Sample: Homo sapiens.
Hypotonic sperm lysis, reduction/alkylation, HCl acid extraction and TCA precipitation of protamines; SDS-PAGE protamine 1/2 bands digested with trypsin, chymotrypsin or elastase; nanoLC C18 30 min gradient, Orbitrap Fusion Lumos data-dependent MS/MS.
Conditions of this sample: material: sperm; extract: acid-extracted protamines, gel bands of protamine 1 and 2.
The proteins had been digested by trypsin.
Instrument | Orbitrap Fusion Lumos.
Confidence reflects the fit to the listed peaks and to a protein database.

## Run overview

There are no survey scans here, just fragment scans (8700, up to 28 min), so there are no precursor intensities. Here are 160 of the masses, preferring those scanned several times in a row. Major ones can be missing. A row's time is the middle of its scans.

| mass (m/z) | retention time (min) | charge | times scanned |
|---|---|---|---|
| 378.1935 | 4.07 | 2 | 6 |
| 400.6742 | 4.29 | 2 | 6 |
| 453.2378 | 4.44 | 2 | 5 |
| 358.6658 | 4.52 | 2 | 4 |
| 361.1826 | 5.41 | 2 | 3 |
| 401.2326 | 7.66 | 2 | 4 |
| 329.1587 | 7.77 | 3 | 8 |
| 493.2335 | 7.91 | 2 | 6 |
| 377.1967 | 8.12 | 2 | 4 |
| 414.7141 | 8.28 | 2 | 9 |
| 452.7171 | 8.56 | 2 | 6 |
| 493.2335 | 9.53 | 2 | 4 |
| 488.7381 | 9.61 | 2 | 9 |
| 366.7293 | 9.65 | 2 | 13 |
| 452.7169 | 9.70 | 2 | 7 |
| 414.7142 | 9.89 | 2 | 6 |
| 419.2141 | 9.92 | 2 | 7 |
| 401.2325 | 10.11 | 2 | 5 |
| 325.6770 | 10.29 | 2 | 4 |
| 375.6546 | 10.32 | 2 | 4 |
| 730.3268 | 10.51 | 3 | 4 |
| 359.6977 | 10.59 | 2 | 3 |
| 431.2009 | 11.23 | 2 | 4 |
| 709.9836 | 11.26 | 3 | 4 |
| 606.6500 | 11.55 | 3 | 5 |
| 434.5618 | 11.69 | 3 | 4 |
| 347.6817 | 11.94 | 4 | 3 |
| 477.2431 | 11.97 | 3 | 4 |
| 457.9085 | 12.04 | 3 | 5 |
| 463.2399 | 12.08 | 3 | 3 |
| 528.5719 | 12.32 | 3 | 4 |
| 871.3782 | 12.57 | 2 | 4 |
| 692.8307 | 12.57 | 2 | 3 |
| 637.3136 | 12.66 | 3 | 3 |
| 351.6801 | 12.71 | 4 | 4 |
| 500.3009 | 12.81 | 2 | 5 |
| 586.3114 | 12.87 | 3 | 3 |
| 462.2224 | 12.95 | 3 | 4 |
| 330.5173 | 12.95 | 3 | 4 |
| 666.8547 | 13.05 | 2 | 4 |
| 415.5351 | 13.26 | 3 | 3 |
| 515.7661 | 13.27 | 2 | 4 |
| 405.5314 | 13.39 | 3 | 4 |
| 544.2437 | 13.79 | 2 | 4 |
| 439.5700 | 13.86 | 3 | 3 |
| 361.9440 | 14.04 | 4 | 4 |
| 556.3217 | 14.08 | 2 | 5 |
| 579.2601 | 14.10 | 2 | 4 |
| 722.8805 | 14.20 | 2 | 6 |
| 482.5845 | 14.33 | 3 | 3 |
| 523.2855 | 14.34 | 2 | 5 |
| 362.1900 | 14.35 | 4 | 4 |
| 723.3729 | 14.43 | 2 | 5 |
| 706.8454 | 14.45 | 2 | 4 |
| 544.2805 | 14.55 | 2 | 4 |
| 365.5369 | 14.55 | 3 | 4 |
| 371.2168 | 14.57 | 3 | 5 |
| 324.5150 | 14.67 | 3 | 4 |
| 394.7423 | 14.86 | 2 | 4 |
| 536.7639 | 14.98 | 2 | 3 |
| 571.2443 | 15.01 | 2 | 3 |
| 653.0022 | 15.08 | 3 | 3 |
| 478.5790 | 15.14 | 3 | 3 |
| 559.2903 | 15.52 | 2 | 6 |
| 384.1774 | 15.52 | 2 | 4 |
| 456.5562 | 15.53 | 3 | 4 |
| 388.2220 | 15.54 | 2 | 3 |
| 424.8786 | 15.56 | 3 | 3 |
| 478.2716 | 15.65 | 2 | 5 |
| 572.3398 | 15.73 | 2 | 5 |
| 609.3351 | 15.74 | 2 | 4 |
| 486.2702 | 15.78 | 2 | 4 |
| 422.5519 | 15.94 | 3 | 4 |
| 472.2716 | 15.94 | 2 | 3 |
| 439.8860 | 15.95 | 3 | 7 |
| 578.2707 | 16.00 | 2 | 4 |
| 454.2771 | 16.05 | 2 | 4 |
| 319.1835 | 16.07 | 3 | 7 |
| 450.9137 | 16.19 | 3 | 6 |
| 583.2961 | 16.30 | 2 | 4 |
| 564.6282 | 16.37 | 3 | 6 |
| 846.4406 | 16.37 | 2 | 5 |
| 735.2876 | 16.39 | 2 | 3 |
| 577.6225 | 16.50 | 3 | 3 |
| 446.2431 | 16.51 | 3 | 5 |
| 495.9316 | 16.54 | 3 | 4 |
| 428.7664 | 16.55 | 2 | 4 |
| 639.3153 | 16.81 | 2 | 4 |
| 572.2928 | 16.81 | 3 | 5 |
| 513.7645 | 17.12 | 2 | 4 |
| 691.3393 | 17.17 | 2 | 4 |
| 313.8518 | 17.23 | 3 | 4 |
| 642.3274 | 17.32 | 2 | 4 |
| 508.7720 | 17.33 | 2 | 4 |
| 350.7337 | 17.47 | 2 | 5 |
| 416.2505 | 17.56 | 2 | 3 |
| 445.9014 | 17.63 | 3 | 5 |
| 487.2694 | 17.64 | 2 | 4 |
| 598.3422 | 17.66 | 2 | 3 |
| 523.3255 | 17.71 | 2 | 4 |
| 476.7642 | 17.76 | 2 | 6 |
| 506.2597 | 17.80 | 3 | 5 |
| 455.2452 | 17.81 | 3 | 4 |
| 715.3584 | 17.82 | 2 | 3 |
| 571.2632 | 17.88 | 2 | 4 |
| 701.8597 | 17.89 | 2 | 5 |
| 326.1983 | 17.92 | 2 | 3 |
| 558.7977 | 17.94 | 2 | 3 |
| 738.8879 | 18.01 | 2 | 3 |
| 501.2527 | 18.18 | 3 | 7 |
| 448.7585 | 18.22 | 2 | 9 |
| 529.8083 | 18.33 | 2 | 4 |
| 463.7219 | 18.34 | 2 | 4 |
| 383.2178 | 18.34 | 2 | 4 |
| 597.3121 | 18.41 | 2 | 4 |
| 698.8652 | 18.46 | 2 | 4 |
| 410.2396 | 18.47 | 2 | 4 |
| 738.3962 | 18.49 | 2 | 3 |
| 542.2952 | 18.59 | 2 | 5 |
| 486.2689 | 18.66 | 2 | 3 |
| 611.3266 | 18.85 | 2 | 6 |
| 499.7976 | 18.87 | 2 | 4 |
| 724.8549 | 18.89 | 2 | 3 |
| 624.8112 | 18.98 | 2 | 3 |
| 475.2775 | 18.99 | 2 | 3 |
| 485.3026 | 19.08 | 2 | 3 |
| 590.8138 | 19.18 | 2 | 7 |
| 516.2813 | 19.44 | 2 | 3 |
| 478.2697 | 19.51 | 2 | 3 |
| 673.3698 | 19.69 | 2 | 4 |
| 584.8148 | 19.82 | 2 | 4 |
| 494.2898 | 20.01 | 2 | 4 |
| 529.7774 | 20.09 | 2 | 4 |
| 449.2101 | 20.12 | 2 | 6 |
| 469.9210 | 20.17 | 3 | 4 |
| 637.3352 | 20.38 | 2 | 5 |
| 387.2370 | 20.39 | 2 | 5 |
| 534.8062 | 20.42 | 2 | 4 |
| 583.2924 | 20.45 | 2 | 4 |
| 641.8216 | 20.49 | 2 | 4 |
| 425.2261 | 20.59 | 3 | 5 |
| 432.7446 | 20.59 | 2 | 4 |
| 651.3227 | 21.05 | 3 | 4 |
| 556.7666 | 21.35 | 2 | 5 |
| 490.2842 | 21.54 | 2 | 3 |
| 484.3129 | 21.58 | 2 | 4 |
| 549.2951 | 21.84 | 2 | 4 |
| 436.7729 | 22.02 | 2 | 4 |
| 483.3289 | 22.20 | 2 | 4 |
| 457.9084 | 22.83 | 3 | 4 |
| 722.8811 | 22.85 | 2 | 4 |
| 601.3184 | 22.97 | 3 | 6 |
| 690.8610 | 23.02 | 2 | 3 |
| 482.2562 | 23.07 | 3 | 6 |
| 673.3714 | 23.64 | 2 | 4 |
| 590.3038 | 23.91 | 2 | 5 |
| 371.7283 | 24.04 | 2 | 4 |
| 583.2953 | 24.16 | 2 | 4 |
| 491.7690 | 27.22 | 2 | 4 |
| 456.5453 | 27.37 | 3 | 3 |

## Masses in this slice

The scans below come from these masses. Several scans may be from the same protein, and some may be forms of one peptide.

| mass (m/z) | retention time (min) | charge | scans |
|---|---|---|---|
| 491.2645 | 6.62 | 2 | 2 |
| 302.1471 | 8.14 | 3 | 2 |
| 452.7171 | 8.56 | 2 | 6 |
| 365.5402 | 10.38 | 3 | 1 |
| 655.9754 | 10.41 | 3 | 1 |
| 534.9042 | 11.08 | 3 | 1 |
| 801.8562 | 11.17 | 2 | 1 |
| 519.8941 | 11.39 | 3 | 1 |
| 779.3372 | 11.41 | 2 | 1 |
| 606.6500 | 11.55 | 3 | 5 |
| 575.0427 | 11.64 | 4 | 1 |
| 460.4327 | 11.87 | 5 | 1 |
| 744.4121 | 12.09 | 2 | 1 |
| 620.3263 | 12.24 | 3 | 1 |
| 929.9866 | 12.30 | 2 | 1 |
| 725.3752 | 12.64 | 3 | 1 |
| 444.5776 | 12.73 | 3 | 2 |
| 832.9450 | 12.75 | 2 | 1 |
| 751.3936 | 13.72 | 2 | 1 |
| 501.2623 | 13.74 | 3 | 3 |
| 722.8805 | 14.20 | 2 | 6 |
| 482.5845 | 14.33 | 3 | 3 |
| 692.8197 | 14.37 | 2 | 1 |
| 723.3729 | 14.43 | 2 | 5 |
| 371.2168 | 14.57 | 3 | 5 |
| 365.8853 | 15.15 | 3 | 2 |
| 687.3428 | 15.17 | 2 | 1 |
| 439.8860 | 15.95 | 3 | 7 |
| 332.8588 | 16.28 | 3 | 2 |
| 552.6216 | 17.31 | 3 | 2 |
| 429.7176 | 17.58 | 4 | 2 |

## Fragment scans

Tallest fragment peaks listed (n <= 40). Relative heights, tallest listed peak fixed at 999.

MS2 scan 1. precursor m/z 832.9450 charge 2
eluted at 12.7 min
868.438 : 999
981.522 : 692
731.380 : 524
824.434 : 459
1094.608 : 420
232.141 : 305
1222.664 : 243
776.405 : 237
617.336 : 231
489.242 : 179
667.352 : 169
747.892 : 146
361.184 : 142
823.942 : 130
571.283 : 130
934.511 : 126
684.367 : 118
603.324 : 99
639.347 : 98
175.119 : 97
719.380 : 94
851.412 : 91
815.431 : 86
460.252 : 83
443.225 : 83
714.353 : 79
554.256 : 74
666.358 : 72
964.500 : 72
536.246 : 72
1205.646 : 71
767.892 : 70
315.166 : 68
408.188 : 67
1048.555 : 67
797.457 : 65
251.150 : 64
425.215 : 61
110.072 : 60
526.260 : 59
Labelled peaks: 175.119 y1, 232.141 y2, 361.184 y3, 489.242 y4, 617.336 y5, 731.380 y6, 868.438 y7, 981.522 y8, 1094.608 y9, 1222.664 y10, 719.380 y12++, 747.892 y13++, 776.405 y14++, 315.166 b4, 443.225 b5, 571.283 b6, 684.367 b7, 797.457 b8, 934.511 b9, 1048.555 b10, 714.353 y6-NH3, 851.412 y7-NH3, 964.500 y8-NH3, 1205.646 y10-NH3, 603.324 y10-NH3++, 767.892 y14-NH3++, 425.215 b5-H2O, 554.256 b6-NH3, 666.358 b7-H2O, 823.942 prec-H2O++, 824.434 prec-NH3++, 251.150 internal LH, 110.072 imm(H)
Candidate: LGGSQQLLHNKQEGR, 99%
From: Semenogelin-1 (SEMG1, P04279)

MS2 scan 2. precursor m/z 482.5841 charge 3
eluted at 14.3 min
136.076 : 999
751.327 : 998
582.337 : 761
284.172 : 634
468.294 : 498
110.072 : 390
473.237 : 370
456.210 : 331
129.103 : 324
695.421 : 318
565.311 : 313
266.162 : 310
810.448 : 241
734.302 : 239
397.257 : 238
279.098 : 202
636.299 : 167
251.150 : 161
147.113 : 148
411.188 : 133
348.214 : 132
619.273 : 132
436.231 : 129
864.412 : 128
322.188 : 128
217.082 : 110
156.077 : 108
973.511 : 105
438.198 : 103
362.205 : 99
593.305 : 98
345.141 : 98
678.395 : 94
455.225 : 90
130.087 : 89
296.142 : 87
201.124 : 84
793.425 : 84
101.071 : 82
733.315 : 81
Labelled peaks: 147.113 y1, 284.172 y2, 397.257 y3, 468.294 y4, 582.337 y5, 695.421 y6, 348.214 y6++, 810.448 y7, 973.511 y8, 473.237 b4, 636.299 b5, 751.327 b6, 864.412 b7, 129.103 y1-H2O, 130.087 y1-NH3, 266.162 y2-H2O, 565.311 y5-NH3, 678.395 y6-NH3, 793.425 y7-NH3, 455.225 b4-H2O, 456.210 b4-NH3, 619.273 b5-NH3, 733.315 b6-H2O, 734.302 b6-NH3, 217.082 internal SQ[Deamidated], 251.150 internal LH, 279.098 internal YD, 322.188 internal ALH, 345.141 internal SQ[Deamidated]Q, 436.231 internal NALH, 101.071 imm(Q), 110.072 imm(H), 136.076 imm(Y)
Candidate: KSQ[Deamidated]QYDLNALHK, 55%; or KSQQ[Deamidated]YDLNALHK, 45%
Positional isomers that this scan does not fully resolve.
From: Semenogelin-1 (SEMG1, P04279) (or a close relative)

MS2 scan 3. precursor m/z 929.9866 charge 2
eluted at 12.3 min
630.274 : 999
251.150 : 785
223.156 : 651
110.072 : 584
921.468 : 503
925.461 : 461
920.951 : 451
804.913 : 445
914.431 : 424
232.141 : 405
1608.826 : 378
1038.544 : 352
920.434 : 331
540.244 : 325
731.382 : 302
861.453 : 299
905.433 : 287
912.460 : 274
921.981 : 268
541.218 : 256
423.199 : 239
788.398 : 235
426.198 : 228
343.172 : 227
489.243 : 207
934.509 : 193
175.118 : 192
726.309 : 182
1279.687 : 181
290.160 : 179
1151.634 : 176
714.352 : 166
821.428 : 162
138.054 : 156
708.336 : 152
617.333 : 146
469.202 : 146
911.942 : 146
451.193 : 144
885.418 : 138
Against scan 1, this peptide measures about 194.08 Da heavier. Recurring here: that scan's y1, y2, y4, y5 and y6.
Labelled peaks: 175.118 y1, 232.141 y2, 489.243 y4, 617.333 y5, 731.382 y6, 925.461 y7, 1038.544 y8, 1151.634 y9, 1279.687 y10, 1608.826 y14, 804.913 y14++, 861.453 y15++, 251.150 b2, 708.336 b7, 821.428 b8, 934.509 b9, 343.172 y3-H2O, 714.352 y6-NH3, 290.160 b3-H2O, 223.156 a2, 921.468 prec-NH3++, 110.072 imm(H)
Candidate: HLGGSQQLLH[Carbamidomethyl]NKQEGR, 75%
From: Semenogelin-1 (SEMG1, P04279), if the peptide is right

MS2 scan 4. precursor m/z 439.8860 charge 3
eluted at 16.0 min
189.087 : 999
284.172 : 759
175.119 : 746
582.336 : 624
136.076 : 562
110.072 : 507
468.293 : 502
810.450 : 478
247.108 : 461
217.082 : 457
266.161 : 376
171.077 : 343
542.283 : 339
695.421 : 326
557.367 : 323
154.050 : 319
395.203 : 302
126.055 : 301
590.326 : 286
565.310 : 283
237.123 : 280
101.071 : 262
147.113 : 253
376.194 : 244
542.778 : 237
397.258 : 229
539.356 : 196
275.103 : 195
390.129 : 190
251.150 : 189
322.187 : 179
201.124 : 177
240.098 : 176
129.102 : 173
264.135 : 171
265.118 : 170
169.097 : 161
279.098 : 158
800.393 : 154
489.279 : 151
Labelled peaks: 147.113 y1, 284.172 y2, 397.258 y3, 468.293 y4, 582.336 y5, 695.421 y6, 810.450 y7, 217.082 b2, 129.102 y1-H2O, 266.161 y2-H2O, 565.310 y5-NH3, 542.283 y9-H2O++, 542.778 y9-NH3++, 189.087 a2, 251.150 internal LH, 279.098 internal YD, 322.187 internal ALH, 101.071 imm(Q), 110.072 imm(H), 136.076 imm(Y)
Candidate: SQ[Deamidated]QYDLNALHK, 98%
From: Semenogelin-1 (SEMG1, P04279) (or a close relative)

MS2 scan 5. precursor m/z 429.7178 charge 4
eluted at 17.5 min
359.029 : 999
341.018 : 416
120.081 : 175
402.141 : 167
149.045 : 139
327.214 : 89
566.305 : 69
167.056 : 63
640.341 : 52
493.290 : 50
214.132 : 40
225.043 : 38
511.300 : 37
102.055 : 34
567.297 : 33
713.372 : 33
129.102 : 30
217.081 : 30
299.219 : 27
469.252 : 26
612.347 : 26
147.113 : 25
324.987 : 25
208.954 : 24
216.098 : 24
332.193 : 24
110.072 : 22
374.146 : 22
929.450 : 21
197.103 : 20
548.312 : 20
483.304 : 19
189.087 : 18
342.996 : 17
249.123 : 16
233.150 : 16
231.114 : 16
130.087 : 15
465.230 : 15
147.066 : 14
Labelled peaks: 147.113 y1, 332.193 y3, 469.252 y4, 566.305 y5, 713.372 y6, 929.450 y8, 465.230 y8++, 214.132 b2, 327.214 b3, 511.300 b5, 640.341 b6, 129.102 y1-H2O, 130.087 y1-NH3, 197.103 b2-NH3, 493.290 b5-H2O, 299.219 a3, 483.304 a5, 612.347 a6, 102.055 imm(E), 110.072 imm(H), 120.081 imm(F)
Candidate: GRLPSEFSQ[Deamidated]FPHGQK, 95%
From: Semenogelin-1 (SEMG1, P04279)

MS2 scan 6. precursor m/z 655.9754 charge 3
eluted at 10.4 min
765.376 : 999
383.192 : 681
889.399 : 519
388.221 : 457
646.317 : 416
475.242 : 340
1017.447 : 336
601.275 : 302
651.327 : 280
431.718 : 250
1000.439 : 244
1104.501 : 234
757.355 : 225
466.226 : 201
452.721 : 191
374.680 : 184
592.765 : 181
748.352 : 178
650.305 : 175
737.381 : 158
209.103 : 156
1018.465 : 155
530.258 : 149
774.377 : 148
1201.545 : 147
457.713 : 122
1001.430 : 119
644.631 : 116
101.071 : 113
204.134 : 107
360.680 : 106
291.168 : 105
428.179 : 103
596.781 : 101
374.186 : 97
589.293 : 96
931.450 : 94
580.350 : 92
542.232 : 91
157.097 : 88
Labelled peaks: 204.134 y2, 291.168 y3, 388.221 y4, 589.293 y6, 646.317 y7, 774.377 y8, 889.399 y9, 1017.447 y10, 1104.501 y11, 1201.545 y12, 601.275 y12++, 209.103 b2, 651.327 b6, 765.376 b7, 383.192 b7++, 431.718 b8++, 596.781 b11++, 757.355 y8-NH3, 1000.439 y10-NH3, 592.765 y12-NH3++, 748.352 b7-NH3, 374.186 b7-H2O++, 374.680 b7-NH3++, 931.450 b9-H2O, 466.226 b9-H2O++, 530.258 b10-H2O++, 737.381 a7, 650.305 prec-NH3+++, 428.179 internal PSQD, 101.071 imm(Q)
Candidate: AHRGTQNPSQDQGNSPSGK, 99%
From: Semenogelin-1 (SEMG1, P04279)

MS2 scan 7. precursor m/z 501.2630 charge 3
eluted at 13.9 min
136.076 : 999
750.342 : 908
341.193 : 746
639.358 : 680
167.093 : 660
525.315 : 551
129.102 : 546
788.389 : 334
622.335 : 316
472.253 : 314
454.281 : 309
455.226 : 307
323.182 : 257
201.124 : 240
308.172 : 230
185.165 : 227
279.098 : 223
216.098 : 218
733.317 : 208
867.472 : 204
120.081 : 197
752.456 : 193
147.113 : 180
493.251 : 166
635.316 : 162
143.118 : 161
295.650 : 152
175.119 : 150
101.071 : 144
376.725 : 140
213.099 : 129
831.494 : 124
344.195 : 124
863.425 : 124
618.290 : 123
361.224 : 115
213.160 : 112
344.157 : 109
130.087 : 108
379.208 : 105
Labelled peaks: 147.113 y1, 341.193 y2, 454.281 y3, 525.315 y4, 639.358 y5, 376.725 y6++, 867.472 y7, 344.195 b3, 472.253 b4, 635.316 b5, 750.342 b6, 863.425 b7, 129.102 y1-H2O, 130.087 y1-NH3, 323.182 y2-H2O, 622.335 y5-NH3, 455.226 b4-NH3, 618.290 b5-NH3, 733.317 b6-NH3, 216.098 internal SQ, 279.098 internal YD, 308.172 internal LH[Carbamidomethyl], 344.157 internal SQQ, 379.208 internal ALH[Carbamidomethyl], 493.251 internal NALH[Carbamidomethyl], 101.071 imm(Q), 136.076 imm(Y)
Candidate: KSQQYDLNALH[Carbamidomethyl]K, 90%
From: Semenogelin-1 (SEMG1, P04279) (or a close relative)

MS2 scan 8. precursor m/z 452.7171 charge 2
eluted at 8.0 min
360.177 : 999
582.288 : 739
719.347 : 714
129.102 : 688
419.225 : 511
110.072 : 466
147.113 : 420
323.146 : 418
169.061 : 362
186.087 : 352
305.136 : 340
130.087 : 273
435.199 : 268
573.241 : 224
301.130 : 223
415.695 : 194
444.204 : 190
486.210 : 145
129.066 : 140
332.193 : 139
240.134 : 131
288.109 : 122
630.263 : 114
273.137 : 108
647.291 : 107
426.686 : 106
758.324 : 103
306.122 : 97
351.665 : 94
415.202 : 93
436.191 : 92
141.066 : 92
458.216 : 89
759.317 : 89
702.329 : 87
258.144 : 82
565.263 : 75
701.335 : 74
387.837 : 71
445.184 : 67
Labelled peaks: 147.113 y1, 332.193 y3, 419.225 y4, 582.288 y5, 719.347 y6, 360.177 y6++, 186.087 b2, 323.146 b3, 486.210 b4, 573.241 b5, 630.263 b6, 758.324 b7, 129.102 y1-H2O, 130.087 y1-NH3, 258.144 y2-NH3, 565.263 y5-NH3, 701.335 y6-H2O, 351.665 y6-NH3++, 415.202 y7-H2O++, 415.695 y7-NH3++, 169.061 b2-NH3, 305.136 b3-H2O, 306.122 b3-NH3, 458.216 a4, 444.204 prec-NH3++, 273.137 internal HY-CO, 301.130 internal HY, 445.184 internal HYSG, 110.072 imm(H)
Candidate: GQHYSGQK, 99%
From: Semenogelin-1 (SEMG1, P04279)

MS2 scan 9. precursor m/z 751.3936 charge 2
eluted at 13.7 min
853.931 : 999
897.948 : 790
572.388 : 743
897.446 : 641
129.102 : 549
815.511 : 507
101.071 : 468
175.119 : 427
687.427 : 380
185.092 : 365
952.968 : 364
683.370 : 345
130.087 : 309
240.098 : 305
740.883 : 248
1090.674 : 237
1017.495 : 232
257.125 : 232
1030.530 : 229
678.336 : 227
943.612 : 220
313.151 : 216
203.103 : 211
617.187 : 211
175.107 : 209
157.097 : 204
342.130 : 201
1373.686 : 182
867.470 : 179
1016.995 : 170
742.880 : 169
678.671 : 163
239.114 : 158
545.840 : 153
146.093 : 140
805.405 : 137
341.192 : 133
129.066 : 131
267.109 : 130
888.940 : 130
Labelled peaks: 341.192 y2, 867.470 y7, 1030.530 y8, 1373.686 y11, 678.336 b11++, 129.102 y1-H2O, 130.087 y1-NH3, 742.880 prec-NH3++, 101.071 imm(Q)
Candidate: KSQQYDLNALH[Carbamidomethyl]K, 40%
From: Semenogelin-1 (SEMG1, P04279) (or a close relative), if the peptide is right

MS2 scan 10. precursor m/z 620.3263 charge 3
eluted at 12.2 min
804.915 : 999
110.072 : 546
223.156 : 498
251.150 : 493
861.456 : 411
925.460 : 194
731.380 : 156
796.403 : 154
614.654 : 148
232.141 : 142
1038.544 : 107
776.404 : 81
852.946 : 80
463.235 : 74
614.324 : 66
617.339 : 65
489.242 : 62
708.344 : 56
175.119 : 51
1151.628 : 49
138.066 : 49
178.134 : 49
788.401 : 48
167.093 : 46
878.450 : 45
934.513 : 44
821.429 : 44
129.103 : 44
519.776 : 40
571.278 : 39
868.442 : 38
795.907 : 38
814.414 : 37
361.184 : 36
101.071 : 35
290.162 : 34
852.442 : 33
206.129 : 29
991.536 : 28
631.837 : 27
Compared with scan 1, this peptide measures about 194.08 Da heavier. The peaks in common include that scan's y1, y2, y3, y4, y5 and y6.
Labelled peaks: 175.119 y1, 232.141 y2, 361.184 y3, 489.242 y4, 617.339 y5, 731.380 y6, 925.460 y7, 463.235 y7++, 1038.544 y8, 519.776 y8++, 1151.628 y9, 776.404 y13++, 804.915 y14++, 861.456 y15++, 251.150 b2, 708.344 b7, 821.429 b8, 934.513 b9, 814.414 b14++, 631.837 y10-NH3++, 795.907 y14-H2O++, 796.403 y14-NH3++, 852.946 y15-NH3++, 290.162 b3-H2O, 223.156 a2, 614.324 prec-H2O+++, 614.654 prec-NH3+++, 101.071 imm(Q), 110.072 imm(H)
Candidate: HLGGSQQLLH[Carbamidomethyl]NKQEGR, 75%
From: Semenogelin-1 (SEMG1, P04279), if the peptide is right

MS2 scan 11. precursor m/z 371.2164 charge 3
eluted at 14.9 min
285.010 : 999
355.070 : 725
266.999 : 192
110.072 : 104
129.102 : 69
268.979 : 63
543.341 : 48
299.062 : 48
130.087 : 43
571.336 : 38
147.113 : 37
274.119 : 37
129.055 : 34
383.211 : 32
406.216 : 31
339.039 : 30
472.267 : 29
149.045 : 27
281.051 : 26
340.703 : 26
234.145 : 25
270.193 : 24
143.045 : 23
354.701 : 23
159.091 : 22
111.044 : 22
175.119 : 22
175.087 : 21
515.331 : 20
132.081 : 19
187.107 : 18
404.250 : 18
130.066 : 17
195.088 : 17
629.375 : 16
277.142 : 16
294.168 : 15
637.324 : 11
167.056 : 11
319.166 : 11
Labelled peaks: 147.113 y1, 234.145 y2, 404.250 y4, 270.193 b2, 472.267 b3, 571.336 b4, 354.701 b5++, 383.211 b6++, 129.102 y1-H2O, 130.087 y1-NH3, 543.341 a4, 110.072 imm(H), 159.091 imm(W)
Candidate: RLW[Oxidation]VHGLSK, 40%
From: Semenogelin-1 (SEMG1, P04279) (or a close relative), if the peptide is right

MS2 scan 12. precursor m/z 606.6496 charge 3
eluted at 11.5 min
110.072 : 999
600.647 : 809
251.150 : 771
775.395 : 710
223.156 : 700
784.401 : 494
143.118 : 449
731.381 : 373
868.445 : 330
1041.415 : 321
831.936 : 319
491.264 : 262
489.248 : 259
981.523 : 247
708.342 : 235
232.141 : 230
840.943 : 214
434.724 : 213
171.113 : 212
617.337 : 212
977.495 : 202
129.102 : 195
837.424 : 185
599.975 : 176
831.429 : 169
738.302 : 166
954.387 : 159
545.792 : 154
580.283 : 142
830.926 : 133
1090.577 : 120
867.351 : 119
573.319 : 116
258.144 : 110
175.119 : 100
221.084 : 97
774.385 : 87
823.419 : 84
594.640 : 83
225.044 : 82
Labelled peaks: -
Candidate: unassigned

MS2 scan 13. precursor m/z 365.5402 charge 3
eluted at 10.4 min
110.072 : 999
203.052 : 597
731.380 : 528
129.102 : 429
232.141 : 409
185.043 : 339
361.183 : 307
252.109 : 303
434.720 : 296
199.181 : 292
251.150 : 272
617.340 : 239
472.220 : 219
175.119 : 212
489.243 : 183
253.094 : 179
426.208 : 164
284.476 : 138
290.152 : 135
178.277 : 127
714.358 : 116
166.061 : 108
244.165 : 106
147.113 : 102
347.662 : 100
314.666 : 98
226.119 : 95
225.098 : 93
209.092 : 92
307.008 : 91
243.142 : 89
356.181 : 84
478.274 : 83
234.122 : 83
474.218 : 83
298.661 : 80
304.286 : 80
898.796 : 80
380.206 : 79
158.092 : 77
Compared with scan 1, this peptide measures about 570.28 Da lighter. Shared peaks include that scan's y1, y2, y3, y4, y5 and y6. Shifted by that mass: scan 1's b10 to 478.274 (b4 here).
Labelled peaks: 175.119 y1, 232.141 y2, 361.183 y3, 489.243 y4, 617.340 y5, 731.380 y6, 434.720 y7++, 290.152 y7+++, 478.274 b4, 158.092 y1-NH3, 472.220 y4-NH3, 714.358 y6-NH3, 426.208 y7-NH3++, 199.181 a2, 251.150 internal LH, 252.109 internal HN, 380.206 internal HNK, 110.072 imm(H)
Candidate: LLHNKQEGR, 99%
From: Semenogelin-1 (SEMG1, P04279)

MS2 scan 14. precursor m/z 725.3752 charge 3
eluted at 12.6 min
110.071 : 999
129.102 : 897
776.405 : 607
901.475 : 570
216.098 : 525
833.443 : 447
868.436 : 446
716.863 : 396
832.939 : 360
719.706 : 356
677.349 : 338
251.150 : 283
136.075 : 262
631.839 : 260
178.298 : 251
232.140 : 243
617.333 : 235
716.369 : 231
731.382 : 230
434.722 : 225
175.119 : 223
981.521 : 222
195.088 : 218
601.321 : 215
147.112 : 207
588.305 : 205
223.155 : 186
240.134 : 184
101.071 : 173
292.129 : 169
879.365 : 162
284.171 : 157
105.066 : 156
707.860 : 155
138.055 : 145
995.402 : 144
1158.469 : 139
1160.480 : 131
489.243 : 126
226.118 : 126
Relative to scan 1, the neutral mass is about 509.23 Da heavier. The peaks in common include that scan's y1, y2, y4, y5, y6, y7, y8 and y14++.
Labelled peaks: 175.119 y1, 232.140 y2, 489.243 y4, 617.333 y5, 731.382 y6, 868.436 y7, 434.722 y7++, 981.521 y8, 776.405 y14++, 832.939 y15++, 901.475 y16++, 601.321 y16+++, 588.305 b11-H2O++, 719.706 prec-NH3+++, 216.098 internal SQ, 223.155 internal HL-CO, 251.150 internal HL, 101.071 imm(Q), 110.071 imm(H), 833.443 y15++ 13C
Candidate: SQ[Deamidated]RHLGGSQQLLHNKQEGR, 85%; or SQRHLGGSQQLLHNKQEGR isolated at M+1, 5%
A deamidated peptide is hard to tell from a heavier isotope of the unmodified one.
From: Semenogelin-1 (SEMG1, P04279)

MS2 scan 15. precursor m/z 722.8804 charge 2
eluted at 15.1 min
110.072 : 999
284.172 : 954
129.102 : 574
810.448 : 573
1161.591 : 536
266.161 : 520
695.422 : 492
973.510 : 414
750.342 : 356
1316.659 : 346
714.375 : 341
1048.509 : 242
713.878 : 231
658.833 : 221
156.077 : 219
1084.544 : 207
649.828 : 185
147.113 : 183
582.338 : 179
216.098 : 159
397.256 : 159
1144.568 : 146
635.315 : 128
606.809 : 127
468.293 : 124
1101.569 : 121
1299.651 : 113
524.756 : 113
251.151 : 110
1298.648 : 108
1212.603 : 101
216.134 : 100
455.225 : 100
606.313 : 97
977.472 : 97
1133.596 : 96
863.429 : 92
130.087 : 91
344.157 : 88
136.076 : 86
Compared with scan 7, the neutral mass is about 57.02 Da lighter. The peaks in common include that scan's b5, b6, b7 and y1. Shifted by that mass: scan 7's y2 to 284.172, y3 to 397.256, y4 to 468.293, y5 to 582.338, y7 to 810.448.
Labelled peaks: 147.113 y1, 284.172 y2, 397.256 y3, 468.293 y4, 582.338 y5, 695.422 y6, 810.448 y7, 973.510 y8, 1101.569 y9, 1316.659 y11, 658.833 y11++, 216.134 b2, 635.315 b5, 750.342 b6, 863.429 b7, 977.472 b8, 1048.509 b9, 524.756 b9++, 1161.591 b10, 1298.648 b11, 649.828 b11++, 129.102 y1-H2O, 130.087 y1-NH3, 266.161 y2-H2O, 1084.544 y9-NH3, 1212.603 y10-NH3, 606.313 y10-H2O++, 606.809 y10-NH3++, 455.225 b4-NH3, 1144.568 b10-NH3, 1133.596 a10, 713.878 prec-H2O++, 714.375 prec-NH3++, 216.098 internal SQ, 251.151 internal LH, 344.157 internal SQQ, 110.072 imm(H), 136.076 imm(Y), 1299.651 b11 13C
Candidate: KSQQYDLNALHK, 99%
From: Semenogelin-1 (SEMG1, P04279) (or a close relative)

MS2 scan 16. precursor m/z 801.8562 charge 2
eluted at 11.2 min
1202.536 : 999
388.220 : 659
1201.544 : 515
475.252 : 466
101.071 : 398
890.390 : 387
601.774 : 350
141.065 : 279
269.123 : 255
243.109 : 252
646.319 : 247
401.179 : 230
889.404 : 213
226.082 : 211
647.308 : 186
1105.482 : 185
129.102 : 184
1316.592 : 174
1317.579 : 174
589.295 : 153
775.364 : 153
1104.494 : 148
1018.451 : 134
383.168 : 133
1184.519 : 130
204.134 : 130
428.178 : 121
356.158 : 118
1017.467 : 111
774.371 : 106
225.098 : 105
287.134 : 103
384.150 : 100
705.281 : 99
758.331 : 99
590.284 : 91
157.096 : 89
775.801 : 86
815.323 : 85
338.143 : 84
Labelled peaks: 204.134 y2, 388.220 y4, 475.252 y5, 590.284 y6, 647.308 y7, 775.364 y8, 890.390 y9, 1018.451 y10, 1105.482 y11, 1202.536 y12, 601.774 y12++, 1316.592 y13, 287.134 b3, 401.179 b4, 129.102 y1-H2O, 758.331 y8-NH3, 1184.519 y12-H2O, 141.065 b2-H2O, 269.123 b3-H2O, 383.168 b4-H2O, 384.150 b4-NH3, 243.109 internal QN, 428.178 internal PSQD, 101.071 imm(Q)
Candidate: GTQNPSQDQGN[Deamidated]SPSGK, 80%; or GTQNPSQDQ[Deamidated]GNSPSGK, 15%
Positional isomers that this scan does not fully resolve.
From: Semenogelin-1 (SEMG1, P04279) (or a close relative)

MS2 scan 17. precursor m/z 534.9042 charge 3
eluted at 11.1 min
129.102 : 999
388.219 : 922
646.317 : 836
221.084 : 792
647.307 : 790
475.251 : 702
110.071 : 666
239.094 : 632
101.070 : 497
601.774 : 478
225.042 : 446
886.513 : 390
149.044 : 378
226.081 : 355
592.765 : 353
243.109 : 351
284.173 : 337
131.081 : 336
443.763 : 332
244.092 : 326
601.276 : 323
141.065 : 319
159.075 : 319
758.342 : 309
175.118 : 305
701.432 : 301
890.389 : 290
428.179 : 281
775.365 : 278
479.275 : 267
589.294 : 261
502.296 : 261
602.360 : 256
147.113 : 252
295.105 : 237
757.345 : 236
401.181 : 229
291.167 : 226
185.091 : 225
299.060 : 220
Relative to scan 6, this peptide measures about 363.21 Da lighter. Shared peaks include that scan's y3, y4, y6 and y7.
Labelled peaks: 147.113 y1, 291.167 y3, 388.219 y4, 475.251 y5, 589.294 y6, 646.317 y7, 775.365 y8, 890.389 y9, 601.774 y12++, 159.075 b2, 401.181 b4, 129.102 y1-H2O, 757.345 y8-H2O, 592.765 y12-H2O++, 141.065 b2-H2O, 131.081 a2, 428.179 internal PSQD, 101.070 imm(Q)
Candidate: GTQNPSQDQ[Deamidated]GNSPSGK, 85%; or GTQNPSQDQGN[Deamidated]SPSGK, 5%
Positional isomers that this scan does not fully resolve.
From: Semenogelin-1 (SEMG1, P04279) (or a close relative)

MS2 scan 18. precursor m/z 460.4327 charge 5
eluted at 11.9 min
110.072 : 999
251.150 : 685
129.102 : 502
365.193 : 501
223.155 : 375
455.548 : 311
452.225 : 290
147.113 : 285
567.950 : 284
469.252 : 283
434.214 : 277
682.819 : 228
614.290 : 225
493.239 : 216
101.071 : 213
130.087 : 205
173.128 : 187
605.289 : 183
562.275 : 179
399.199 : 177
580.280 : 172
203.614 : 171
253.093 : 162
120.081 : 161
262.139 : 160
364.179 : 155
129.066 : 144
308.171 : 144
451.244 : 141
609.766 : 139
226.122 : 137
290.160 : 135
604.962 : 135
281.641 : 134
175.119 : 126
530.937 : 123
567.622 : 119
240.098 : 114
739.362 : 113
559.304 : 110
Labelled peaks: 147.113 y1, 262.139 y2, 399.199 y3, 364.179 y6++, 614.290 y10++, 682.819 y11++, 455.548 y11+++, 739.362 y12++, 493.239 y12+++, 530.937 y13+++, 251.150 b2, 308.171 b3, 365.193 b4, 452.225 b5, 580.280 b6, 129.102 y1-H2O, 130.087 y1-NH3, 605.289 y10-H2O++, 290.160 b3-H2O, 434.214 b5-H2O, 562.275 b6-H2O, 281.641 b6-H2O++, 223.155 a2, 253.093 internal HN[Deamidated], 101.071 imm(Q), 110.072 imm(H)
Candidate: HLGGSQQLLHN[Deamidated]KQEGRDHDK, 50%; or HLGGSQQLLHNKQ[Deamidated]EGRDHDK, 45%
Positional isomers that this scan does not fully resolve.
From: Semenogelin-1 (SEMG1, P04279)

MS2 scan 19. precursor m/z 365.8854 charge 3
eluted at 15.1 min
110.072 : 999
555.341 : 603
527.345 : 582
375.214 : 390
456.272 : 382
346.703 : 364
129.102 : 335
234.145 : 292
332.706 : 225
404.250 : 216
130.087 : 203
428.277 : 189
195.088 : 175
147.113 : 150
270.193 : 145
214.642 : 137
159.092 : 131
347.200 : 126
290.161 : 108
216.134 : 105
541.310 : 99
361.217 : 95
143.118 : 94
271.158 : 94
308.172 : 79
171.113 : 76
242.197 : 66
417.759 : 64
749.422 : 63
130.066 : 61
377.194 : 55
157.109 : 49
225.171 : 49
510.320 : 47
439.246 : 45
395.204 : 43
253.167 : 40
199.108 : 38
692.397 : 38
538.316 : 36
Labelled peaks: 147.113 y1, 234.145 y2, 404.250 y4, 541.310 y5, 271.158 y5++, 270.193 b2, 456.272 b3, 555.341 b4, 692.397 b5, 346.703 b5++, 749.422 b6, 375.214 b6++, 129.102 y1-H2O, 130.087 y1-NH3, 216.134 y2-H2O, 253.167 b2-NH3, 439.246 b3-NH3, 538.316 b4-NH3, 242.197 a2, 428.277 a3, 527.345 a4, 143.118 internal GL-CO, 171.113 internal GL, 195.088 internal HG, 308.172 internal HGL, 395.204 internal HGLS, 110.072 imm(H), 159.092 imm(W)
Candidate: RLWVHGLSK, 99%
From: Semenogelin-1 (SEMG1, P04279) (or a close relative)

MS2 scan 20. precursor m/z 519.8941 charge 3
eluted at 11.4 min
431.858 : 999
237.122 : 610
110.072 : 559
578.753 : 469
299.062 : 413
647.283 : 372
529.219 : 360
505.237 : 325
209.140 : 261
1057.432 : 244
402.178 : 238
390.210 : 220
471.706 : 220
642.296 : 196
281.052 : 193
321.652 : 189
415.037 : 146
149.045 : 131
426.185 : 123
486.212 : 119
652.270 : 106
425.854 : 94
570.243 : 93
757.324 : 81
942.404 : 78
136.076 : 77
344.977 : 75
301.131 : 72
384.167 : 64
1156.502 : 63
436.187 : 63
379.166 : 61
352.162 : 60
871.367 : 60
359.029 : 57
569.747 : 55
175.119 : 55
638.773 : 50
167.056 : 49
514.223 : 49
Labelled peaks: 175.119 y1, 390.210 y3, 505.237 y4, 642.296 y5, 321.652 y5++, 757.324 y6, 379.166 y6++, 871.367 y7, 436.187 y7++, 942.404 y8, 471.706 y8++, 1057.432 y9, 529.219 y9++, 1156.502 y10, 578.753 y10++, 647.283 y11++, 431.858 y11+++, 486.212 y12+++, 402.178 b3, 569.747 y10-H2O++, 570.243 y10-NH3++, 638.773 y11-NH3++, 384.167 b3-H2O, 237.122 a2, 514.223 prec-NH3+++, 301.131 internal YH, 352.162 internal HVD, 110.072 imm(H), 136.076 imm(Y)
Candidate: TYHVDANDHDQSR, 99%
From: Semenogelin-1 (SEMG1, P04279)

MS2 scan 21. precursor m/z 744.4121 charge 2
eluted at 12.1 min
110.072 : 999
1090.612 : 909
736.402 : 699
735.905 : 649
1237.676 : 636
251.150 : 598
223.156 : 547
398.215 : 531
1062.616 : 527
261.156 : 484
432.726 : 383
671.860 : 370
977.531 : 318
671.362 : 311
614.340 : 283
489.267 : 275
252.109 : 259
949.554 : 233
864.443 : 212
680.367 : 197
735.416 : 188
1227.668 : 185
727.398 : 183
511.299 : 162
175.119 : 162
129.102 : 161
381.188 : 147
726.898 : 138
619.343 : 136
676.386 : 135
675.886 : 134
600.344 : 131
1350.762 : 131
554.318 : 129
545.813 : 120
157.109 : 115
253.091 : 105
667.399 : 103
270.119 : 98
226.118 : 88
Labelled peaks: 261.156 y2, 398.215 y3, 511.299 y4, 864.443 b8, 432.726 b8++, 977.531 b9, 489.267 b9++, 1090.612 b10, 545.813 b10++, 1227.668 b11, 614.340 b11++, 671.362 b12++, 129.102 y1-H2O, 381.188 y3-NH3, 1062.616 a10, 735.416 prec-H2O++, 735.905 prec-NH3++, 223.156 internal HL-CO, 251.150 internal HL, 252.109 internal HN, 110.072 imm(H), 671.860 b12++ 13C, 736.402 prec-NH3++ 13C
Candidate: RHLGGSQQLLHNK, 85%
From: Semenogelin-1 (SEMG1, P04279)

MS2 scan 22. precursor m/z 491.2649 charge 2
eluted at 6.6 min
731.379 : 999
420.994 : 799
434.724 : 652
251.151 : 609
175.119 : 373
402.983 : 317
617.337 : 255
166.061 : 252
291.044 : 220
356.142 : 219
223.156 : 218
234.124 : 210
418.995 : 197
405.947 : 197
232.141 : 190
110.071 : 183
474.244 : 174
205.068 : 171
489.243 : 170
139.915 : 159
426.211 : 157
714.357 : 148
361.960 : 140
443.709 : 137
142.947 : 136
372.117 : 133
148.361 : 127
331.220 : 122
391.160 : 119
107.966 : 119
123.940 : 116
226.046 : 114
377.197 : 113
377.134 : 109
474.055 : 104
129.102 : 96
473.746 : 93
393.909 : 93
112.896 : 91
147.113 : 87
Against scan 13, this peptide measures about 113.08 Da lighter. Recurring here: scan 13's y1, y2, y4, y5, y6 and y7++.
Labelled peaks: 175.119 y1, 232.141 y2, 489.243 y4, 617.337 y5, 731.379 y6, 434.724 y7++, 251.151 b2, 714.357 y6-NH3, 426.211 y7-NH3++, 223.156 a2, 110.071 imm(H)
Candidate: LHNKQEGR, 99%
From: Semenogelin-1 (SEMG1, P04279)

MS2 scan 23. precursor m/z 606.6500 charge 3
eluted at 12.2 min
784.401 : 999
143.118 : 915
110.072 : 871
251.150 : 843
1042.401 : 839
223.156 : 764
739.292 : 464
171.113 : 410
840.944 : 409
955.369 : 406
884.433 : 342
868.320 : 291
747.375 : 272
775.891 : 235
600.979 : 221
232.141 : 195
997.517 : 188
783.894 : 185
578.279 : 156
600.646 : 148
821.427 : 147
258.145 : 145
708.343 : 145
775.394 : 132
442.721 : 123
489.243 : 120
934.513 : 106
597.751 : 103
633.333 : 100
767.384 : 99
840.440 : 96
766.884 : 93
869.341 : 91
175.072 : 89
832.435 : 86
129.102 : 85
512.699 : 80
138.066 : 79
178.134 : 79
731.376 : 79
Labelled peaks: 232.141 y2, 489.243 y4, 731.376 y6, 884.433 y7, 442.721 y7++, 997.517 y8, 784.401 y14++, 840.944 y15++, 251.150 b2, 708.343 b7, 821.427 b8, 934.513 b9, 747.375 y13-NH3++, 775.394 y14-H2O++, 775.891 y14-NH3++, 832.435 y15-NH3++, 223.156 a2, 600.646 prec-H2O+++, 600.979 prec-NH3+++, 143.118 internal LG-CO, 171.113 internal LG, 110.072 imm(H)
Candidate: HLGGSQQLLH[Oxidation]NKQEGR, 35%
From: Semenogelin-1 (SEMG1, P04279), if the peptide is right

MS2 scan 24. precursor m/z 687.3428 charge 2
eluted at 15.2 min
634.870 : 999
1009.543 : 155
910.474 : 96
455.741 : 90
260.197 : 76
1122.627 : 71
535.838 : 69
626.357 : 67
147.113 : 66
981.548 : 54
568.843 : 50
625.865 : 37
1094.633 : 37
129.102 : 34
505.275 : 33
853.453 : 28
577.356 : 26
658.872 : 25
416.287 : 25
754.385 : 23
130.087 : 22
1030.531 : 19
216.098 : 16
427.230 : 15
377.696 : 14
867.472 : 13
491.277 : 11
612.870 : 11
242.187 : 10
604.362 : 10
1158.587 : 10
Labelled peaks: 147.113 y1, 867.472 y7, 1030.531 y8, 1158.587 y9, 216.098 b2, 129.102 y1-H2O, 130.087 y1-NH3
Candidate: SQQYDLNALH[Carbamidomethyl]K, 30%; or SQQYD[Carbamidomethyl]LNALHK, 5%
Positional isomers that this scan does not fully resolve.
From: Semenogelin-1 (SEMG1, P04279) (or a close relative), if the peptide is right

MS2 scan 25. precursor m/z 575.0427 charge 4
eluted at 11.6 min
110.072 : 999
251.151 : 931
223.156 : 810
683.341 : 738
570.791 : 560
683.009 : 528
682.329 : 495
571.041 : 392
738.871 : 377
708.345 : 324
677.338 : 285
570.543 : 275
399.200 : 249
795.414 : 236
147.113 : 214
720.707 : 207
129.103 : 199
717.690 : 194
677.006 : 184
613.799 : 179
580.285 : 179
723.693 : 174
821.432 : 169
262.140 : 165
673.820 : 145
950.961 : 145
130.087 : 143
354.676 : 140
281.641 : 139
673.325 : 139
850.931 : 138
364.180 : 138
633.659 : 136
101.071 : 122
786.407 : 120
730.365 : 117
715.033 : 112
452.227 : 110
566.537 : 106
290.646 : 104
Labelled peaks: 147.113 y1, 262.140 y2, 399.200 y3, 364.180 y6++, 613.799 y10++, 682.329 y11++, 738.871 y12++, 795.414 y13++, 683.009 y18+++, 720.707 y19+++, 251.151 b2, 452.227 b5, 580.285 b6, 290.646 b6++, 708.345 b7, 354.676 b7++, 821.432 b8, 633.659 b17+++, 717.690 b19+++, 129.103 y1-H2O, 130.087 y1-NH3, 673.325 y11-H2O++, 673.820 y11-NH3++, 730.365 y12-NH3++, 786.407 y13-H2O++, 850.931 y14-NH3++, 281.641 b6-H2O++, 223.156 a2, 570.543 prec-H2O++++, 570.791 prec-NH3++++, 101.071 imm(Q), 110.072 imm(H), 571.041 prec-NH3++++ 13C, 683.341 y18+++ 13C
Candidate: HLGGSQQLLHNKQEGRDHDK, 99%
From: Semenogelin-1 (SEMG1, P04279)

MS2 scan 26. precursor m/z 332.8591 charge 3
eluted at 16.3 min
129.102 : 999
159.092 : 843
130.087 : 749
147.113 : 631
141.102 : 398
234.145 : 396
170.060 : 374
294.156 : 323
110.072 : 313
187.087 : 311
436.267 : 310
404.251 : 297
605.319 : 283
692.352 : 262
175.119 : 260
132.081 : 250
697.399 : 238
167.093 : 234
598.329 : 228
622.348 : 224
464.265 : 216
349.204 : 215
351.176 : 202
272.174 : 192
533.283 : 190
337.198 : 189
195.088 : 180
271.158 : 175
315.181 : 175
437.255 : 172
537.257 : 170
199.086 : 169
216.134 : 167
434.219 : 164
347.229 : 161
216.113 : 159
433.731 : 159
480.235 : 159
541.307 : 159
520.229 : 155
Relative to scan 19, the neutral mass is about 99.08 Da lighter. The peaks in common include scan 19's y1, y2 and y4.
Labelled peaks: 147.113 y1, 234.145 y2, 347.229 y3, 404.251 y4, 598.329 y5, 697.399 y6, 349.204 y6++, 129.102 y1-H2O, 130.087 y1-NH3, 216.134 y2-H2O, 433.731 y7-NH3++, 272.174 a2, 294.156 internal VH[Carbamidomethyl], 351.176 internal VH[Carbamidomethyl]G, 464.265 internal VH[Carbamidomethyl]GL, 480.235 internal WVH[Carbamidomethyl], 537.257 internal WVH[Carbamidomethyl]G, 110.072 imm(H), 159.092 imm(W)
Candidate: LWVH[Carbamidomethyl]GLSK, 60%
From: Semenogelin-1 (SEMG1, P04279) (or a close relative), if the peptide is right

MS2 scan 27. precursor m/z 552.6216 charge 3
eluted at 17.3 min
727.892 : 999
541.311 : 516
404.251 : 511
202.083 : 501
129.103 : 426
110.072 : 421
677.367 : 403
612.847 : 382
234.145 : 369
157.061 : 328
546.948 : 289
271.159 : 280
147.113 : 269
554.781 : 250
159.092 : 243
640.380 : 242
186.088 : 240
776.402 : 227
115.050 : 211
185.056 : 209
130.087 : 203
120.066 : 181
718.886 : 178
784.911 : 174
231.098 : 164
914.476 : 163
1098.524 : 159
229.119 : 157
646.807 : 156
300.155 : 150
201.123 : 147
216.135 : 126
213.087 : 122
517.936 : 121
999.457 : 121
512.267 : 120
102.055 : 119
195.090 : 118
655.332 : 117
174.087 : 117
Compared with scan 19, this peptide measures about 560.21 Da heavier. Shared peaks include that scan's y1, y2, y4, y5 and y5++.
Labelled peaks: 147.113 y1, 234.145 y2, 404.251 y4, 541.311 y5, 271.159 y5++, 640.380 y6, 612.847 y10++, 677.367 y11++, 727.892 y12++, 784.911 y13++, 202.083 b2, 129.103 y1-H2O, 130.087 y1-NH3, 216.135 y2-H2O, 718.886 y12-H2O++, 776.402 y13-NH3++, 185.056 b2-NH3, 999.457 b8-NH3, 1098.524 b9-NH3, 646.807 b11-NH3++, 174.087 a2, 546.948 prec-NH3+++, 195.090 internal HG, 201.123 internal LS, 213.087 internal TE-H2O, 231.098 internal TE, 102.055 imm(E), 110.072 imm(H), 159.092 imm(W)
Candidate: SNTEERLWVHGLSK, 99%
From: Semenogelin-1 (SEMG1, P04279)

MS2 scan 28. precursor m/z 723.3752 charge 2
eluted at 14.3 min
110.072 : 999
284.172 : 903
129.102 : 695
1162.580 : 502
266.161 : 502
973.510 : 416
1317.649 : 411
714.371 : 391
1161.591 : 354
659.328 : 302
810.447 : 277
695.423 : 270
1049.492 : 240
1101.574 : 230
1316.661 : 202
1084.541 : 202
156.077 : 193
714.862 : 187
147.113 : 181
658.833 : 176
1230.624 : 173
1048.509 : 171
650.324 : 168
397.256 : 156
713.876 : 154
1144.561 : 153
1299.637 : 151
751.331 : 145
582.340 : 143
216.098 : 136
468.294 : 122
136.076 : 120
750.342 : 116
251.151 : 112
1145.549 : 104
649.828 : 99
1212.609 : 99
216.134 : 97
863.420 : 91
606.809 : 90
Compared with scan 15, the neutral mass is about 0.99 Da heavier. Recurring here: that scan's y2, y3, y4, y5, y6, y7, y8 and y9. Moved by the same mass, divided by the ion's charge: that scan's b6 to 751.331, b9 to 1049.492, b10 to 1162.580, b11 to 1299.637, b11++ to 650.324.
Labelled peaks: 147.113 y1, 284.172 y2, 397.256 y3, 468.294 y4, 582.340 y5, 695.423 y6, 810.447 y7, 973.510 y8, 1101.574 y9, 1230.624 y10, 1317.649 y11, 659.328 y11++, 216.134 b2, 751.331 b6, 1049.492 b9, 1162.580 b10, 1299.637 b11, 650.324 b11++, 129.102 y1-H2O, 266.161 y2-H2O, 1084.541 y9-NH3, 1212.609 y10-H2O, 606.809 y10-H2O++, 1144.561 b10-H2O, 1145.549 b10-NH3, 714.371 prec-H2O++, 714.862 prec-NH3++, 251.151 internal LH, 110.072 imm(H), 136.076 imm(Y)
Candidate: KSQ[Deamidated]QYDLNALHK, 98%
From: Semenogelin-1 (SEMG1, P04279) (or a close relative)

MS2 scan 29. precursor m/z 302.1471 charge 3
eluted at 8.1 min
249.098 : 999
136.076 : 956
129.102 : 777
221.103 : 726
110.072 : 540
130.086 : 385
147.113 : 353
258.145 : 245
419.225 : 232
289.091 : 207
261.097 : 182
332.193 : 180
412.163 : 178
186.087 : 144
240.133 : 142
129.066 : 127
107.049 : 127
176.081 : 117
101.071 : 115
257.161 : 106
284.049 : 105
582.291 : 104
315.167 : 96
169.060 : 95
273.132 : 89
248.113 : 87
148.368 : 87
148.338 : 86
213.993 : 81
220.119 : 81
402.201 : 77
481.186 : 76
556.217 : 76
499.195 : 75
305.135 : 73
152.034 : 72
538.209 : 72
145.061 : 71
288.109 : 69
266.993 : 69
The same neutral mass as scan 8, at another charge and at about the same time. Recurring here: that scan's b2, y1, y3, y4 and y5.
Labelled peaks: 147.113 y1, 332.193 y3, 419.225 y4, 582.291 y5, 186.087 b2, 129.102 y1-H2O, 130.086 y1-NH3, 257.161 y2-H2O, 258.145 y2-NH3, 315.167 y3-NH3, 402.201 y4-NH3, 169.060 b2-NH3, 305.135 b3-H2O, 556.217 b5-NH3, 145.061 internal SG, 101.071 imm(Q), 110.072 imm(H), 136.076 imm(Y)
Candidate: GQHYSGQK, 99%
From: Semenogelin-1 (SEMG1, P04279)

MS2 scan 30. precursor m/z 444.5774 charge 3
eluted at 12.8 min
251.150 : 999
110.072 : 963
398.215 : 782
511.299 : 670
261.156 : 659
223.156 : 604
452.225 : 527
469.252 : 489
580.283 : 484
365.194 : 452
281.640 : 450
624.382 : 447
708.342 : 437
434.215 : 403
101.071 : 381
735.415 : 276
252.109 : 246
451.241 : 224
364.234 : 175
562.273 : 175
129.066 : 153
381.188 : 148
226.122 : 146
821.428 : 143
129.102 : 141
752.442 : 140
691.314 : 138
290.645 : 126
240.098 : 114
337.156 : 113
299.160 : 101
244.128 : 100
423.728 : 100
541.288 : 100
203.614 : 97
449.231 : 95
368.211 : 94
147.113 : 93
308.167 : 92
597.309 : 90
Relative to scan 21, this peptide measures about 156.10 Da lighter. Shared peaks include that scan's y2, y3 and y4. Moved by the same mass: that scan's b8 to 708.342 (b7 here), b9 to 821.428 (b8 here).
Labelled peaks: 147.113 y1, 261.156 y2, 398.215 y3, 511.299 y4, 624.382 y5, 752.442 y6, 541.288 y10++, 251.150 b2, 365.194 b4, 452.225 b5, 580.283 b6, 290.645 b6++, 708.342 b7, 821.428 b8, 129.102 y1-H2O, 244.128 y2-NH3, 381.188 y3-NH3, 735.415 y6-NH3, 368.211 y6-NH3++, 434.215 b5-H2O, 562.273 b6-H2O, 281.640 b6-H2O++, 691.314 b7-NH3, 223.156 a2, 252.109 internal HN, 364.234 internal LLH, 101.071 imm(Q), 110.072 imm(H)
Candidate: HLGGSQQLLHNK, 99%
From: Semenogelin-1 (SEMG1, P04279)

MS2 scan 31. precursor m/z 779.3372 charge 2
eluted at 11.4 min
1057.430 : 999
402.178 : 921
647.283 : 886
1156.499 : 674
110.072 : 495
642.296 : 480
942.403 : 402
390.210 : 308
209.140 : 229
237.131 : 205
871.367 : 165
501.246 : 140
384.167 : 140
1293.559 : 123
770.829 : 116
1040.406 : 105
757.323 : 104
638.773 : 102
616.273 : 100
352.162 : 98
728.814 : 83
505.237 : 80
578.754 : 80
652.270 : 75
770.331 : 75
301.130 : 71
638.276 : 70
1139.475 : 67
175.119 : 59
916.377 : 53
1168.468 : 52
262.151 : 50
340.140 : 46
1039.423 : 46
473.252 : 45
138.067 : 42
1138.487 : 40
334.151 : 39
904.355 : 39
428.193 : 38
Same neutral mass as scan 20, in a different charge state and at about the same time. Shared peaks include that scan's y5, y6, y7, y8, y9, y10, y10++ and y11++.
Labelled peaks: 175.119 y1, 262.151 y2, 390.210 y3, 505.237 y4, 642.296 y5, 757.323 y6, 871.367 y7, 942.403 y8, 1057.430 y9, 1156.499 y10, 578.754 y10++, 1293.559 y11, 647.283 y11++, 728.814 y12++, 402.178 b3, 501.246 b4, 616.273 b5, 916.377 b8, 1168.468 b10, 1039.423 y9-H2O, 1040.406 y9-NH3, 1138.487 y10-H2O, 1139.475 y10-NH3, 638.276 y11-H2O++, 638.773 y11-NH3++, 384.167 b3-H2O, 473.252 a4, 770.331 prec-H2O++, 770.829 prec-NH3++, 301.130 internal YH, 352.162 internal HVD, 110.072 imm(H)
Candidate: TYHVDANDHDQSR, 99%
From: Semenogelin-1 (SEMG1, P04279)

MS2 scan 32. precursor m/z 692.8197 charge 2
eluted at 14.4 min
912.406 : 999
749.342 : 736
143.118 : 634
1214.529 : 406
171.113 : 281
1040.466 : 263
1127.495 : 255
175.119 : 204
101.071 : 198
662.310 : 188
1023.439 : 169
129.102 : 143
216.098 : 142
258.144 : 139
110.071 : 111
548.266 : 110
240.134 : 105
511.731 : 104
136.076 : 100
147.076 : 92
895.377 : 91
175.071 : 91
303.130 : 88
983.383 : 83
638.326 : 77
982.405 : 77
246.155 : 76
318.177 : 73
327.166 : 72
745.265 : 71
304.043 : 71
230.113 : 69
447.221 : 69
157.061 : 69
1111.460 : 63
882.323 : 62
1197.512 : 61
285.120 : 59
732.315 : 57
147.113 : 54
Labelled peaks: 175.119 y1, 318.177 y2, 447.221 y3, 548.266 y4, 662.310 y5, 749.342 y6, 912.406 y7, 1040.466 y8, 1127.495 y9, 1214.529 y10, 171.113 b2, 258.144 b3, 732.315 y6-NH3, 895.377 y7-NH3, 1023.439 y8-NH3, 511.731 y8-H2O++, 1197.512 y10-NH3, 240.134 b3-H2O, 327.166 b4-H2O, 143.118 a2, 147.076 internal SS-CO, 157.061 internal SS-H2O, 175.071 internal SS, 216.098 internal SQ, 285.120 internal SSQ-H2O, 303.130 internal SSQ, 101.071 imm(Q), 136.076 imm(Y)
Candidate: GISSQYSNTEE[Methyl]R, 85%; or GISSQYSNTE[Methyl]ER, 5%
Positional isomers that this scan does not fully resolve.
From: Semenogelin-1 (SEMG1, P04279)

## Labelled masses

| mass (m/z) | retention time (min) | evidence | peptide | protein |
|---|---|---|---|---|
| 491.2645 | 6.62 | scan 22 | LHNKQEGR | SEMG1 |
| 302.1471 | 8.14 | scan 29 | GQHYSGQK | SEMG1 |
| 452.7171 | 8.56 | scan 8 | GQHYSGQK | SEMG1 |
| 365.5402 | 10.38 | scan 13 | LLHNKQEGR | SEMG1 |
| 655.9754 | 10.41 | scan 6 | AHRGTQNPSQDQGNSPSGK | SEMG1 |
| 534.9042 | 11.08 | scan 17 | GTQNPSQDQ[Deamidated]GNSPSGK (site uncertain) | SEMG1 (or a close relative) |
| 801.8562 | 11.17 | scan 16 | GTQNPSQDQGN[Deamidated]SPSGK (site uncertain) | SEMG1 (or a close relative) |
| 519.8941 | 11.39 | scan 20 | TYHVDANDHDQSR | SEMG1 |
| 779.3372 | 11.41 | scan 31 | TYHVDANDHDQSR | SEMG1 |
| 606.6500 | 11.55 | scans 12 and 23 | HLGGSQQLLH[Oxidation]NKQEGR (only a guess) | SEMG1, if the peptide is right |
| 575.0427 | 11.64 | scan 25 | HLGGSQQLLHNKQEGRDHDK | SEMG1 |
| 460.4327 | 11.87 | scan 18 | HLGGSQQLLHN[Deamidated]KQEGRDHDK (site uncertain) | SEMG1 |
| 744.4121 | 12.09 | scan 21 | RHLGGSQQLLHNK | SEMG1 |
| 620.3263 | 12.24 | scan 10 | HLGGSQQLLH[Carbamidomethyl]NKQEGR (uncertain) | SEMG1, if the peptide is right |
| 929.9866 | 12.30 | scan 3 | HLGGSQQLLH[Carbamidomethyl]NKQEGR (uncertain) | SEMG1, if the peptide is right |
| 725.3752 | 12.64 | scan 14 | SQ[Deamidated]RHLGGSQQLLHNKQEGR | SEMG1 |
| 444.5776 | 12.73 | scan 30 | HLGGSQQLLHNK | SEMG1 |
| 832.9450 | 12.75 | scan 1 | LGGSQQLLHNKQEGR | SEMG1 |
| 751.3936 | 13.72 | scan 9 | KSQQYDLNALH[Carbamidomethyl]K (only a guess) | SEMG1 (or a close relative), if the peptide is right |
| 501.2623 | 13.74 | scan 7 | KSQQYDLNALH[Carbamidomethyl]K | SEMG1 (or a close relative) |
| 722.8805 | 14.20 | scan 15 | KSQQYDLNALHK | SEMG1 (or a close relative) |
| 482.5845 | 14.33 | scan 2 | KSQ[Deamidated]QYDLNALHK (site uncertain) | SEMG1 (or a close relative) |
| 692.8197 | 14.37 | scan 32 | GISSQYSNTEE[Methyl]R (site uncertain) | SEMG1 |
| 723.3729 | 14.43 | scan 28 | KSQ[Deamidated]QYDLNALHK | SEMG1 (or a close relative) |
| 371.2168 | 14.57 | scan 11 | RLW[Oxidation]VHGLSK (only a guess) | SEMG1 (or a close relative), if the peptide is right |
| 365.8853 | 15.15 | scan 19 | RLWVHGLSK | SEMG1 (or a close relative) |
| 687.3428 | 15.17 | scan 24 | SQQYDLNALH[Carbamidomethyl]K (only a guess) | SEMG1 (or a close relative), if the peptide is right |
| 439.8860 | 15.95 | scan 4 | SQ[Deamidated]QYDLNALHK | SEMG1 (or a close relative) |
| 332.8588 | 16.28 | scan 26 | LWVH[Carbamidomethyl]GLSK (uncertain) | SEMG1 (or a close relative), if the peptide is right |
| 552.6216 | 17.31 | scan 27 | SNTEERLWVHGLSK | SEMG1 |
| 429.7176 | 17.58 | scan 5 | GRLPSEFSQ[Deamidated]FPHGQK | SEMG1 |

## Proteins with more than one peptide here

- Scans 1, 2, 4, 5, 6, 7, 8, 13, 14, 15, 16, 17, 18, 19, 20, 21, 22, 25, 27, 28, 29, 30, 31 and 32: 17 peptides of Semenogelin-1 (SEMG1, P04279). These scans cover residues 30-52, 68-92, 96-118 and 135-173 of its 462 residues. 4 of the peptides could also come from a close relative. Scans 3, 9, 10, 11, 23, 24 and 26 may belong here too.